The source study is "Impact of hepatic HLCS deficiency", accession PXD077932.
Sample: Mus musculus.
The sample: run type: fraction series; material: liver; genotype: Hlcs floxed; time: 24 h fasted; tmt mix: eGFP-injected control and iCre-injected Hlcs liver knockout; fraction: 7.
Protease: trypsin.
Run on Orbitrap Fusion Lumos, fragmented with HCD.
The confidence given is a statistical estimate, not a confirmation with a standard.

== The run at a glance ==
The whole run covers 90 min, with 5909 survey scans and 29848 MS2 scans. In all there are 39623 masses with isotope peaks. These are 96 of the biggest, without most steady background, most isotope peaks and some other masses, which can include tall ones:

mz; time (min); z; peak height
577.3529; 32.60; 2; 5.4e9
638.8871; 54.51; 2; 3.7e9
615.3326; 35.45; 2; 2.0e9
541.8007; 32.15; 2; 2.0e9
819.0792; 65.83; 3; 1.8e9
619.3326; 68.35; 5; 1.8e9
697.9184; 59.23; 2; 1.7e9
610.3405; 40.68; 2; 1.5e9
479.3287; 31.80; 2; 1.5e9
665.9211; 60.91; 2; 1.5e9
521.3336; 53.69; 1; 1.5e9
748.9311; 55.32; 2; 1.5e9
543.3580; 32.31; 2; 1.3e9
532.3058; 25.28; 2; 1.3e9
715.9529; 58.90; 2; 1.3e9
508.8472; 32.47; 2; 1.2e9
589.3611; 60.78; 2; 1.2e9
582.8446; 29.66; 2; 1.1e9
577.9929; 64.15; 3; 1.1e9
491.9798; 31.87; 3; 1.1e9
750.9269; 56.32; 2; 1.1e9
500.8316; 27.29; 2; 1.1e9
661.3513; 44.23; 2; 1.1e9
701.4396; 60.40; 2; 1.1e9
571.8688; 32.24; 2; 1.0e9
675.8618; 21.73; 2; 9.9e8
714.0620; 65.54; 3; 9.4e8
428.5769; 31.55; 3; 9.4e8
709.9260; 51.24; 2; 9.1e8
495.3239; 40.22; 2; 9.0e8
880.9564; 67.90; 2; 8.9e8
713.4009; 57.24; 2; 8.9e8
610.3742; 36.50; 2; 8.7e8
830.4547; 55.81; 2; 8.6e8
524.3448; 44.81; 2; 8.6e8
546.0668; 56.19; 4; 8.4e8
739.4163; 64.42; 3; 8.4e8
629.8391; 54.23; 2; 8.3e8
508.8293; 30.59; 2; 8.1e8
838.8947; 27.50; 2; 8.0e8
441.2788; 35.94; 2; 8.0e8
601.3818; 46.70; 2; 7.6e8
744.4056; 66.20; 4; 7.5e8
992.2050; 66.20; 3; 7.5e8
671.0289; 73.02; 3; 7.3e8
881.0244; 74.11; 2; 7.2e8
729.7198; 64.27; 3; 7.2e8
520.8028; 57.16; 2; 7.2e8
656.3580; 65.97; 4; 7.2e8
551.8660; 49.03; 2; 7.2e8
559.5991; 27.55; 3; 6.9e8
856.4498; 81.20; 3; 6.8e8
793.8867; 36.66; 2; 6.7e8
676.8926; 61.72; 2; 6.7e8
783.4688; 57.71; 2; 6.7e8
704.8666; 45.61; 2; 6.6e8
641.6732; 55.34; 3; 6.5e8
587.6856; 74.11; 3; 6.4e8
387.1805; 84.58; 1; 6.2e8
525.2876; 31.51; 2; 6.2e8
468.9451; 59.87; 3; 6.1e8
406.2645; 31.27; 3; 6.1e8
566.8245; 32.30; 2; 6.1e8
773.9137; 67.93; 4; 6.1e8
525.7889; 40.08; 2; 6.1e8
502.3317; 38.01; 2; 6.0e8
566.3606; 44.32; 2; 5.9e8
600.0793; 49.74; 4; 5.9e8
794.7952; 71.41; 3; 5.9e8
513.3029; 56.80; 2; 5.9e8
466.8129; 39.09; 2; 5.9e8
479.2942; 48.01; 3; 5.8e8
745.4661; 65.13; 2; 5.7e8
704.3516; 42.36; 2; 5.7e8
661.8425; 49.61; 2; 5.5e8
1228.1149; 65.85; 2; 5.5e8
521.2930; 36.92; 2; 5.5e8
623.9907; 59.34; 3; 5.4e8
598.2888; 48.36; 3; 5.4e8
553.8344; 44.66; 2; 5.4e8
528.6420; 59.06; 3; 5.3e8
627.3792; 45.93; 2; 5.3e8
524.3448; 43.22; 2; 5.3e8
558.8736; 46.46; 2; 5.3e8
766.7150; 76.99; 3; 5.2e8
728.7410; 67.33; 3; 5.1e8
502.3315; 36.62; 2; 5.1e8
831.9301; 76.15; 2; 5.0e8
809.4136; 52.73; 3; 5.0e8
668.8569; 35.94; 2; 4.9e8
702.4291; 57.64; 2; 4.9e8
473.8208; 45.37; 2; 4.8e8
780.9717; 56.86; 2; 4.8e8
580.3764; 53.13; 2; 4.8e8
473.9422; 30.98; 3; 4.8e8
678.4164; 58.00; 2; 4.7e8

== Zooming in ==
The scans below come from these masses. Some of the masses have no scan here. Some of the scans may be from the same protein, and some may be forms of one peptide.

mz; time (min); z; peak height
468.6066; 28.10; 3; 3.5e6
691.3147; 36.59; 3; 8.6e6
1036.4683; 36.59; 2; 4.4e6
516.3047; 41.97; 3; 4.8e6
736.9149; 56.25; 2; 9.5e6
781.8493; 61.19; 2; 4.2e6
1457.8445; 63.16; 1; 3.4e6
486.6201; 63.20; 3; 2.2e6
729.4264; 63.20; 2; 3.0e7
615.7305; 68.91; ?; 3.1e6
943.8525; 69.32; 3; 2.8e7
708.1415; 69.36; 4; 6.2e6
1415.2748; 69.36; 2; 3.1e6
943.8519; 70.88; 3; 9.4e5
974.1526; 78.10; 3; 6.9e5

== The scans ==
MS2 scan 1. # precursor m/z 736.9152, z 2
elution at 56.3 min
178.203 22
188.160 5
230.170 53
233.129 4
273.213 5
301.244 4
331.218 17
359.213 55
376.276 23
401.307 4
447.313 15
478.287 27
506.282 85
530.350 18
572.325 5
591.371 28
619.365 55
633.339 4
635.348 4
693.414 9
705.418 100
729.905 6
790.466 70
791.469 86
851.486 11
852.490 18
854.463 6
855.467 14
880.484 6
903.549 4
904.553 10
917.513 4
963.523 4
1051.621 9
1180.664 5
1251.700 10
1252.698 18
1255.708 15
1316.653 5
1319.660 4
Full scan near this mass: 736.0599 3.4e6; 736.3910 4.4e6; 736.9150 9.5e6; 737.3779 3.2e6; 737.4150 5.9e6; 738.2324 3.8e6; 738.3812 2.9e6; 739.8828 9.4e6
Rank 1: [TMT6plex]-EFIPYM[Oxidation]AK[TMT6plex] - 99%
From: UDP-glucose:glycoprotein glucosyltransferase 1 (Uggt1, Q6P5E4)
Fragment assignments: 230.170 (cleaved tag) | 331.218 (a(1)) | 359.213 (b(1)) | 376.276 (y(1)) | 447.313 (y(2)) | 478.287 (a(2)) | 506.282 (b(2)) | 530.350 (y(3)-CH4SO) | 591.371 (a(3)) | 619.365 (b(3)) | 693.414 (y(4)-CH4SO) | 790.466 (y(5)-CH4SO) | 854.463 (y(5)) | 903.549 (y(6)-CH4SO)

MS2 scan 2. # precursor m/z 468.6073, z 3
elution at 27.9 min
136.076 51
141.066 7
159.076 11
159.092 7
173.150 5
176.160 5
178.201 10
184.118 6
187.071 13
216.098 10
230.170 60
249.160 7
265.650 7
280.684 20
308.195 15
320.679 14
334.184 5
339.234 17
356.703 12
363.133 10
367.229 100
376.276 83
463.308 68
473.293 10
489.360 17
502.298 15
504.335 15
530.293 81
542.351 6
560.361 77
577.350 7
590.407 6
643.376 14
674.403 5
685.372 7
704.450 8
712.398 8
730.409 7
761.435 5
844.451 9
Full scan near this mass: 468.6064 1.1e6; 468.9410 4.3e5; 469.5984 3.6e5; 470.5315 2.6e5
Rank 1: [TMT6plex]-HYISNPSK[TMT6plex] - 99%
From: UDP-glucose:glycoprotein glucosyltransferase 1 (Uggt1, Q6P5E4)
Fragment assignments: 136.076 (imm(Y)) | 184.118 (b(1)^2) | 230.170 (cleaved tag) | 265.650 (b(2)^2) | 280.684 (y(3)^2) | 339.234 (a(1)) | 356.703 (b(4)-H2O^2) | 367.229 (b(1)) | 376.276 (y(1)) | 463.308 (y(2)) | 502.298 (a(2)) | 530.293 (b(2)) | 542.351 (y(3)-H2O) | 560.361 (y(3)) | 643.376 (b(3)) | 674.403 (y(4)) | 712.398 (b(4)-H2O) | 730.409 (b(4)) | 761.435 (y(5)) | 844.451 (b(5))

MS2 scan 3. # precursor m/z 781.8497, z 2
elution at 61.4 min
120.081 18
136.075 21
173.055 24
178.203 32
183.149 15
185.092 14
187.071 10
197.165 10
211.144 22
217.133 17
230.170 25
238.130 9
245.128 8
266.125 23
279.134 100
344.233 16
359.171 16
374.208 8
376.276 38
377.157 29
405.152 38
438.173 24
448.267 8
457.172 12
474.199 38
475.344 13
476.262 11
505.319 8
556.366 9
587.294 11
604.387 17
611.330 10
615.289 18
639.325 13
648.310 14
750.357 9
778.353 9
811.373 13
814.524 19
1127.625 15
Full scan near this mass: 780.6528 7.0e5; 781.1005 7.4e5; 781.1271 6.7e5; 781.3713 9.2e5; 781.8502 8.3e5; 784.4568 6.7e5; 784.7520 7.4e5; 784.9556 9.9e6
Rank 1: no reliable match

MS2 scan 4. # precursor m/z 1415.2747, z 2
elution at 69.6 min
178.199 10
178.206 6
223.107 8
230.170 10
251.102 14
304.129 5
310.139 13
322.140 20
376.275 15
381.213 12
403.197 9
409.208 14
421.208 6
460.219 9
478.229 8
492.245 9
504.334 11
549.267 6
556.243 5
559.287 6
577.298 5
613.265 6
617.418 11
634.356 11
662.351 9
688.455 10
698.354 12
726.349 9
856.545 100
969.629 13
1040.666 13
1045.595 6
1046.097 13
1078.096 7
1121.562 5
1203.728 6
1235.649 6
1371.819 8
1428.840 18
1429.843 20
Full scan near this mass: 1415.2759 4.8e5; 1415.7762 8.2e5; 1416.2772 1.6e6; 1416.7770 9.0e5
Rank 1: SYAVVGVPPDVM[Oxidation]GIGPAYAIPAALQK[TMT6plex] - 90%
From: 3-ketoacyl-CoA thiolase A, peroxisomal (Acaa1a, Q921H8) (or a close relative)
Fragment assignments: 223.107 (a(2)) | 230.170 (cleaved tag) | 251.102 (b(2)) | 304.129 (b(3)-H2O) | 310.139 (int(PPD)) | 322.140 (b(3)) | 376.275 (y(1)) | 403.197 (b(4)-H2O) | 409.208 (int(VPPD)) | 421.208 (b(4)) | 504.334 (y(2)) | 556.243 (int(PPDVM[Oxidation])) | 559.287 (b(6)-H2O) | 577.298 (b(6)) | 613.265 (int(PPDVM[Oxidation]G)) | 617.418 (y(3)) | 688.455 (y(4)) | 856.545 (y(6)) | 969.629 (y(7)) | 1040.666 (y(8)) | 1203.728 (y(9)) | 1371.819 (y(11)) | 1428.840 (y(12)) | 1429.843 (y(12) M+1)

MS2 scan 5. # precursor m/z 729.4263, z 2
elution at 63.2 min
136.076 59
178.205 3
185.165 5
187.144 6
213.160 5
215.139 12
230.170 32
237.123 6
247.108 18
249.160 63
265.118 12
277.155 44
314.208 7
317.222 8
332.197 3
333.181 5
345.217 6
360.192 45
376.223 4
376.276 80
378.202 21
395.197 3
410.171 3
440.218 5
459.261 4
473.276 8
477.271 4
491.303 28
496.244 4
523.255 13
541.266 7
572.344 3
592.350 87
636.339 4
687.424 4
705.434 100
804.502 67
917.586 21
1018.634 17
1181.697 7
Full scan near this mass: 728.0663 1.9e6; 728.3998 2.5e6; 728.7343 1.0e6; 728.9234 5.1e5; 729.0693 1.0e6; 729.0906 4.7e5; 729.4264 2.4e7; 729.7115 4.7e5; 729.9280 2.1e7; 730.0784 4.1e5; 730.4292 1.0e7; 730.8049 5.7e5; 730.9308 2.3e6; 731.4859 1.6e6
Rank 1: YLYTLVITDK[TMT6plex] - 99%
From: Large ribosomal subunit protein eL38 (Rpl38, Q9JJI8)
Fragment assignments: 136.076 (imm(Y)) | 185.165 (int(LV-CO)) | 187.144 (int(TL-CO)) | 213.160 (int(LV)) | 215.139 (int(TL)) | 230.170 (cleaved tag) | 237.123 (int(YT-CO)) | 247.108 (int(YT-H2O)) | 249.160 (a(2)) | 265.118 (int(YT)) | 277.155 (b(2)) | 314.208 (int(TLV)) | 360.192 (int(LYT-H2O)) | 376.276 (y(1)) | 378.202 (int(LYT)) | 440.218 (b(3)) | 477.271 (int(YTLV)) | 491.303 (y(2)) | 523.255 (b(4)-H2O) | 541.266 (b(4)) | 592.350 (y(3)) | 636.339 (b(5)-H2O) | 687.424 (y(4)-H2O) | 705.434 (y(4)) | 804.502 (y(5)) | 917.586 (y(6)) | 1018.634 (y(7)) | 1181.697 (y(8))

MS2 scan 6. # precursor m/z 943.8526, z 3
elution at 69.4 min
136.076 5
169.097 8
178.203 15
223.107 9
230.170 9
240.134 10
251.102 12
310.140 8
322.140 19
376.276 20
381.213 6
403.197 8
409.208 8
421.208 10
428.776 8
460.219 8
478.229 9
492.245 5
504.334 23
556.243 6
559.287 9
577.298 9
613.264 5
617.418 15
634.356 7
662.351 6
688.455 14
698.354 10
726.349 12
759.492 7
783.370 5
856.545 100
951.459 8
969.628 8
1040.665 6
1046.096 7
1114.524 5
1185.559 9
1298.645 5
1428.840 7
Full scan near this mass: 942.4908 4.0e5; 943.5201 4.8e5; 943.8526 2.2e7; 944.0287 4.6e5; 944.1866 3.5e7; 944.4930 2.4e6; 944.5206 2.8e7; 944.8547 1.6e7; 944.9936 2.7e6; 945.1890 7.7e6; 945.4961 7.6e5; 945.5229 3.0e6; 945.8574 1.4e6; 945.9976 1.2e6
The same neutral mass as scan 4, at another charge and at about the same time. Shared peaks include scan 4's y(1), y(2), y(3), y(4), y(6), y(7), y(8) and y(12).
Rank 1: SYAVVGVPPDVM[Oxidation]GIGPAYAIPAALQK[TMT6plex] - 90%
From: 3-ketoacyl-CoA thiolase A, peroxisomal (Acaa1a, Q921H8) (or a close relative)
Fragment assignments: 136.076 (imm(Y)) | 169.097 (int(PA)) | 223.107 (a(2)) | 230.170 (cleaved tag) | 240.134 (int(PAA)) | 251.102 (b(2)) | 310.140 (int(PPD)) | 322.140 (b(3)) | 376.276 (y(1)) | 403.197 (b(4)-H2O) | 409.208 (int(VPPD)) | 421.208 (b(4)) | 428.776 (y(6)^2) | 504.334 (y(2)) | 556.243 (int(PPDVM[Oxidation])) | 559.287 (b(6)-H2O) | 577.298 (b(6)) | 613.264 (int(PPDVM[Oxidation]G)) | 617.418 (y(3)) | 688.455 (y(4)) | 759.492 (y(5)) | 856.545 (y(6)) | 969.628 (y(7)) | 1040.665 (y(8)) | 1428.840 (y(12))

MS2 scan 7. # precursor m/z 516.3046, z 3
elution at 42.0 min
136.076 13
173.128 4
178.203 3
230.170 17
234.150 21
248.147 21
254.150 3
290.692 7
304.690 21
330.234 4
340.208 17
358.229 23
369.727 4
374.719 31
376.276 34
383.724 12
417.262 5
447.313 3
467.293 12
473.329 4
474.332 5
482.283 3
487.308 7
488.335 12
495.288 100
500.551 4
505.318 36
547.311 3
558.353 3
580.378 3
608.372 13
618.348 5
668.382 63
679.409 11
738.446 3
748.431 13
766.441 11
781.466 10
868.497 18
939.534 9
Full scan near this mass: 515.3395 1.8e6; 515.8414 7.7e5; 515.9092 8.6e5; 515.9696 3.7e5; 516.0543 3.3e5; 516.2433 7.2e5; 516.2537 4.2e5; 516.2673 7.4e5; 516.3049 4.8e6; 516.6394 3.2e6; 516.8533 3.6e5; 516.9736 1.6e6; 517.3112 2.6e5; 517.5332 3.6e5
Rank 1: [TMT6plex]-QHLASIYEK[TMT6plex] - 99%
From: COP9 signalosome complex subunit 4 (Cops4, O88544)
Fragment assignments: 136.076 (imm(Y)) | 230.170 (cleaved tag) | 248.147 (b(2)^2) | 304.690 (b(3)^2) | 330.234 (a(1)) | 340.208 (b(4)^2) | 358.229 (b(1)) | 374.719 (b(5)-H2O^2) | 376.276 (y(1)) | 383.724 (b(5)^2) | 467.293 (a(2)) | 487.308 (y(2)-H2O) | 495.288 (b(2)) | 505.318 (y(2)) | 580.378 (a(3)) | 608.372 (b(3)) | 668.382 (y(3)) | 679.409 (b(4)) | 738.446 (a(5)) | 748.431 (b(5)-H2O) | 766.441 (b(5)) | 781.466 (y(4)) | 868.497 (y(5)) | 939.534 (y(6))

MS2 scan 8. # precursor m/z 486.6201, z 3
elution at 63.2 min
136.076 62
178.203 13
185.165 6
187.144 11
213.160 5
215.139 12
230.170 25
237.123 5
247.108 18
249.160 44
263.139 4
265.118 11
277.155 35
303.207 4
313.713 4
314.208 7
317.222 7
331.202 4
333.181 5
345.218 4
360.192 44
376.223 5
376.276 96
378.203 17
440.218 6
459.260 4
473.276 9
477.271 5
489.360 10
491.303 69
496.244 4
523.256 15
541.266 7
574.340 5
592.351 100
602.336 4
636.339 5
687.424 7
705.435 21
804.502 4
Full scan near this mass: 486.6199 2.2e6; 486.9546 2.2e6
Same neutral mass as scan 5, in a different charge state and at about the same time. The peaks in common include that scan's b(2), b(3), b(4), y(1), y(2), y(3), y(4) and y(5).
Rank 1: YLYTLVITDK[TMT6plex] - 99%
From: Large ribosomal subunit protein eL38 (Rpl38, Q9JJI8)
Fragment assignments: 136.076 (imm(Y)) | 185.165 (int(LV-CO)) | 187.144 (int(TL-CO)) | 213.160 (int(LV)) | 215.139 (int(TL)) | 230.170 (cleaved tag) | 237.123 (int(YT-CO)) | 247.108 (int(YT-H2O)) | 249.160 (a(2)) | 265.118 (int(YT)) | 277.155 (b(2)) | 314.208 (int(TLV)) | 360.192 (int(LYT-H2O)) | 376.276 (y(1)) | 378.203 (int(LYT)) | 440.218 (b(3)) | 477.271 (int(YTLV)) | 491.303 (y(2)) | 523.256 (b(4)-H2O) | 541.266 (b(4)) | 574.340 (y(3)-H2O) | 592.351 (y(3)) | 636.339 (b(5)-H2O) | 687.424 (y(4)-H2O) | 705.435 (y(4)) | 804.502 (y(5))

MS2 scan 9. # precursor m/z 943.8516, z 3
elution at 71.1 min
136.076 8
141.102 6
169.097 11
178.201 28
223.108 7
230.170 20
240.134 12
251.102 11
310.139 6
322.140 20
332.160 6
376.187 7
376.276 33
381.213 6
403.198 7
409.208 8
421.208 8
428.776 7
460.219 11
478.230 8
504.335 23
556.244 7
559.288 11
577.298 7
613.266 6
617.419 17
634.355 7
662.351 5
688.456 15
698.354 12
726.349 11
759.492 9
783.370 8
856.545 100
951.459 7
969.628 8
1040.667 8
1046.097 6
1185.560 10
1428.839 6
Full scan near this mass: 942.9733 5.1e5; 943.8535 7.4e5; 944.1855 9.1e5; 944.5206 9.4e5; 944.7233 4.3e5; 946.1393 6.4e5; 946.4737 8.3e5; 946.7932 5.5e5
The same neutral mass as scan 4, in a different charge state. Recurring here: that scan's y(1), y(2), y(3), y(4), y(6), y(7), y(8) and y(12).
Rank 1: SYAVVGVPPDVM[Oxidation]GIGPAYAIPAALQK[TMT6plex] - 90%
From: 3-ketoacyl-CoA thiolase A, peroxisomal (Acaa1a, Q921H8) (or a close relative)
Fragment assignments: 136.076 (imm(Y)) | 141.102 (int(PA-CO)) | 169.097 (int(PA)) | 223.108 (a(2)) | 230.170 (cleaved tag) | 240.134 (int(PAA)) | 251.102 (b(2)) | 310.139 (int(PPD)) | 322.140 (b(3)) | 332.160 (int(PAY)) | 376.276 (y(1)) | 403.198 (b(4)-H2O) | 409.208 (int(VPPD)) | 421.208 (b(4)) | 428.776 (y(6)^2) | 504.335 (y(2)) | 556.244 (int(PPDVM[Oxidation])) | 559.288 (b(6)-H2O) | 577.298 (b(6)) | 613.266 (int(PPDVM[Oxidation]G)) | 617.419 (y(3)) | 688.456 (y(4)) | 759.492 (y(5)) | 856.545 (y(6)) | 969.628 (y(7)) | 1040.667 (y(8)) | 1428.839 (y(12))

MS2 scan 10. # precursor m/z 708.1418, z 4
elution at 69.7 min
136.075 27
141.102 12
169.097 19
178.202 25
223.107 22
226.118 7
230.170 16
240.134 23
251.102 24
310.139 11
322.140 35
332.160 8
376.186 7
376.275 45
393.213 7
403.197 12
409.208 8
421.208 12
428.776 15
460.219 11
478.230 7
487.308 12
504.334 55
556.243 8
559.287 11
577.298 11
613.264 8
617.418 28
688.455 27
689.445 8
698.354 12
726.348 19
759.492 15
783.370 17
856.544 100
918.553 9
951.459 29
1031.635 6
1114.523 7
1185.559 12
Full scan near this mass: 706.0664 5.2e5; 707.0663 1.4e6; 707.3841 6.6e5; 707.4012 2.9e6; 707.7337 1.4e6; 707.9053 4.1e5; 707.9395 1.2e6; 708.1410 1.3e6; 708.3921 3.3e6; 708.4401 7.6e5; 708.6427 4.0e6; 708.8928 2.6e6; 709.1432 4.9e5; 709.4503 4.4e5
Same neutral mass as scan 6, in a different charge state and at about the same time. Recurring here: scan 6's b(6), y(1), y(2), y(3), y(4), y(5), y(6) and y(6)^2.
Rank 1: SYAVVGVPPDVM[Oxidation]GIGPAYAIPAALQK[TMT6plex] - 80% or something unlisted - 20%
From: 3-ketoacyl-CoA thiolase A, peroxisomal (Acaa1a, Q921H8) (or a close relative), if the peptide is right
Fragment assignments: 136.075 (imm(Y)) | 141.102 (int(PA-CO)) | 169.097 (int(PA)) | 223.107 (a(2)) | 226.118 (int(GPA)) | 230.170 (cleaved tag) | 240.134 (int(PAA)) | 251.102 (b(2)) | 310.139 (int(PPD)) | 322.140 (b(3)) | 332.160 (int(PAY)) | 376.275 (y(1)) | 393.213 (a(4)) | 403.197 (b(4)-H2O) | 409.208 (int(VPPD)) | 421.208 (b(4)) | 428.776 (y(6)^2) | 487.308 (y(2)-NH3) | 504.334 (y(2)) | 556.243 (int(PPDVM[Oxidation])) | 559.287 (b(6)-H2O) | 577.298 (b(6)) | 613.264 (int(PPDVM[Oxidation]G)) | 617.418 (y(3)) | 688.455 (y(4)) | 759.492 (y(5)) | 856.544 (y(6))

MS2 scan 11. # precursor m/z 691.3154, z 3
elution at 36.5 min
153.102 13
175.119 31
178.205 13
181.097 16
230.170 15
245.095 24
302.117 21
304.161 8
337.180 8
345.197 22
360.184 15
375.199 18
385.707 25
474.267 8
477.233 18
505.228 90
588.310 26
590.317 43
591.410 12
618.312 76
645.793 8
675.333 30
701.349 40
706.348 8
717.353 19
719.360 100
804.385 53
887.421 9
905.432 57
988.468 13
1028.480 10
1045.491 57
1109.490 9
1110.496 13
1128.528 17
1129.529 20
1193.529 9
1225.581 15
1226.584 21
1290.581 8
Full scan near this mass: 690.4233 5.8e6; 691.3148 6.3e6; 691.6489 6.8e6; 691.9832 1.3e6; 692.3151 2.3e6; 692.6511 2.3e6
Rank 1: [TMT6plex]-DC[Carbamidomethyl]LTPM[Oxidation]GM[Oxidation]TSENVAER - 99%
From: 3-ketoacyl-CoA thiolase A, peroxisomal (Acaa1a, Q921H8)
Fragment assignments: 175.119 (y(1)) | 230.170 (cleaved tag) | 245.095 (int(PM[Oxidation])) | 302.117 (int(PM[Oxidation]G)) | 304.161 (y(2)) | 345.197 (b(1)) | 375.199 (y(3)) | 474.267 (y(4)) | 477.233 (a(2)) | 505.228 (b(2)) | 588.310 (y(5)) | 590.317 (a(3)) | 618.312 (b(3)) | 701.349 (b(4)-H2O) | 717.353 (y(6)) | 719.360 (b(4)) | 804.385 (y(7)) | 887.421 (y(8)-H2O) | 905.432 (y(8)) | 988.468 (y(9)-CH4SO) | 1045.491 (y(10)-CH4SO) | 1109.490 (y(10)) | 1110.496 (y(10) M+1)

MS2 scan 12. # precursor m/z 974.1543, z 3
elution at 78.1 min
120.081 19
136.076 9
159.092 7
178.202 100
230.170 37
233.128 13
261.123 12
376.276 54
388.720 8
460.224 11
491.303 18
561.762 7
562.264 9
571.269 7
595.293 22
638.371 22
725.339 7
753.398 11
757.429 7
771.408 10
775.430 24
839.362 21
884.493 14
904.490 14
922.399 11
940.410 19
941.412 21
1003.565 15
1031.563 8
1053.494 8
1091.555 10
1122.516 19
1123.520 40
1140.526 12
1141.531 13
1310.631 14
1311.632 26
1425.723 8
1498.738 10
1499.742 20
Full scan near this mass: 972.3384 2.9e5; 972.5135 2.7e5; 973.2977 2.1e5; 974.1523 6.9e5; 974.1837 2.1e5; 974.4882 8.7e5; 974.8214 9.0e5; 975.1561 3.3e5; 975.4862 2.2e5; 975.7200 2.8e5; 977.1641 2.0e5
Rank 1: [TMT6plex]-YSN[Deamidated]EDTLSVALPYFWEHFDK[TMT6plex] - 95%
From: Elongation factor 1-gamma (Eef1g, Q9D8N0)
Fragment assignments: 120.081 (imm(F)) | 136.076 (imm(Y)) | 159.092 (imm(W)) | 230.170 (cleaved tag) | 233.128 (int(PY-CO)) | 261.123 (int(PY)) | 376.276 (y(1)) | 491.303 (y(2)) | 595.293 (b(3)) | 638.371 (y(3)) | 775.430 (y(4)) | 839.362 (b(5)) | 922.399 (b(6)-H2O) | 940.410 (b(6)) | 941.412 (b(6) M+1) | 1053.494 (b(7)) | 1122.516 (b(8)-H2O) | 1140.526 (b(8)) | 1141.531 (b(8) M+1) | 1310.631 (b(10))

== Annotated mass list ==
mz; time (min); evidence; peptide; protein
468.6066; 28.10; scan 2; [TMT6plex]-HYISNPSK[TMT6plex]; Uggt1
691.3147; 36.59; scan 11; [TMT6plex]-DC[Carbamidomethyl]LTPM[Oxidation]GM[Oxidation]TSENVAER; Acaa1a
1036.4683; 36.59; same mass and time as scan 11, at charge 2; [TMT6plex]-DC[Carbamidomethyl]LTPM[Oxidation]GM[Oxidation]TSENVAER; Acaa1a
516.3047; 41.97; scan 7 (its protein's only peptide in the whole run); [TMT6plex]-QHLASIYEK[TMT6plex]; Cops4 (rests on one peptide)
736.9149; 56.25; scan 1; [TMT6plex]-EFIPYM[Oxidation]AK[TMT6plex]; Uggt1
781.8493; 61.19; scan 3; not assigned; -
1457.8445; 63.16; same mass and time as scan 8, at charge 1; YLYTLVITDK[TMT6plex]; Rpl38
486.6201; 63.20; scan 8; YLYTLVITDK[TMT6plex]; Rpl38
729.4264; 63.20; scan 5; YLYTLVITDK[TMT6plex]; Rpl38
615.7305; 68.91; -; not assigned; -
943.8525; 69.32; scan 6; SYAVVGVPPDVM[Oxidation]GIGPAYAIPAALQK[TMT6plex]; Acaa1a (or a close relative)
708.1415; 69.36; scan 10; SYAVVGVPPDVM[Oxidation]GIGPAYAIPAALQK[TMT6plex] (uncertain); Acaa1a (or a close relative), if the peptide is right
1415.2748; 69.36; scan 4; SYAVVGVPPDVM[Oxidation]GIGPAYAIPAALQK[TMT6plex]; Acaa1a (or a close relative)
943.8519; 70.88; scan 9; SYAVVGVPPDVM[Oxidation]GIGPAYAIPAALQK[TMT6plex]; Acaa1a (or a close relative)
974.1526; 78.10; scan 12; [TMT6plex]-YSN[Deamidated]EDTLSVALPYFWEHFDK[TMT6plex]; Eef1g

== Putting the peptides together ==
- Scans 1 and 2: 2 peptides of UDP-glucose:glycoprotein glucosyltransferase 1 (Uggt1, Q6P5E4). These scans cover residues 229-236 and 1301-1308 of its 1551 residues.
- Scans 4, 6, 9 and 11: 2 peptides of 3-ketoacyl-CoA thiolase A, peroxisomal (Acaa1a, Q921H8). These scans cover residues 176-191 and 306-331 of its 424 residues. 1 of the peptides could also come from a close relative. Scan 10 may belong here too.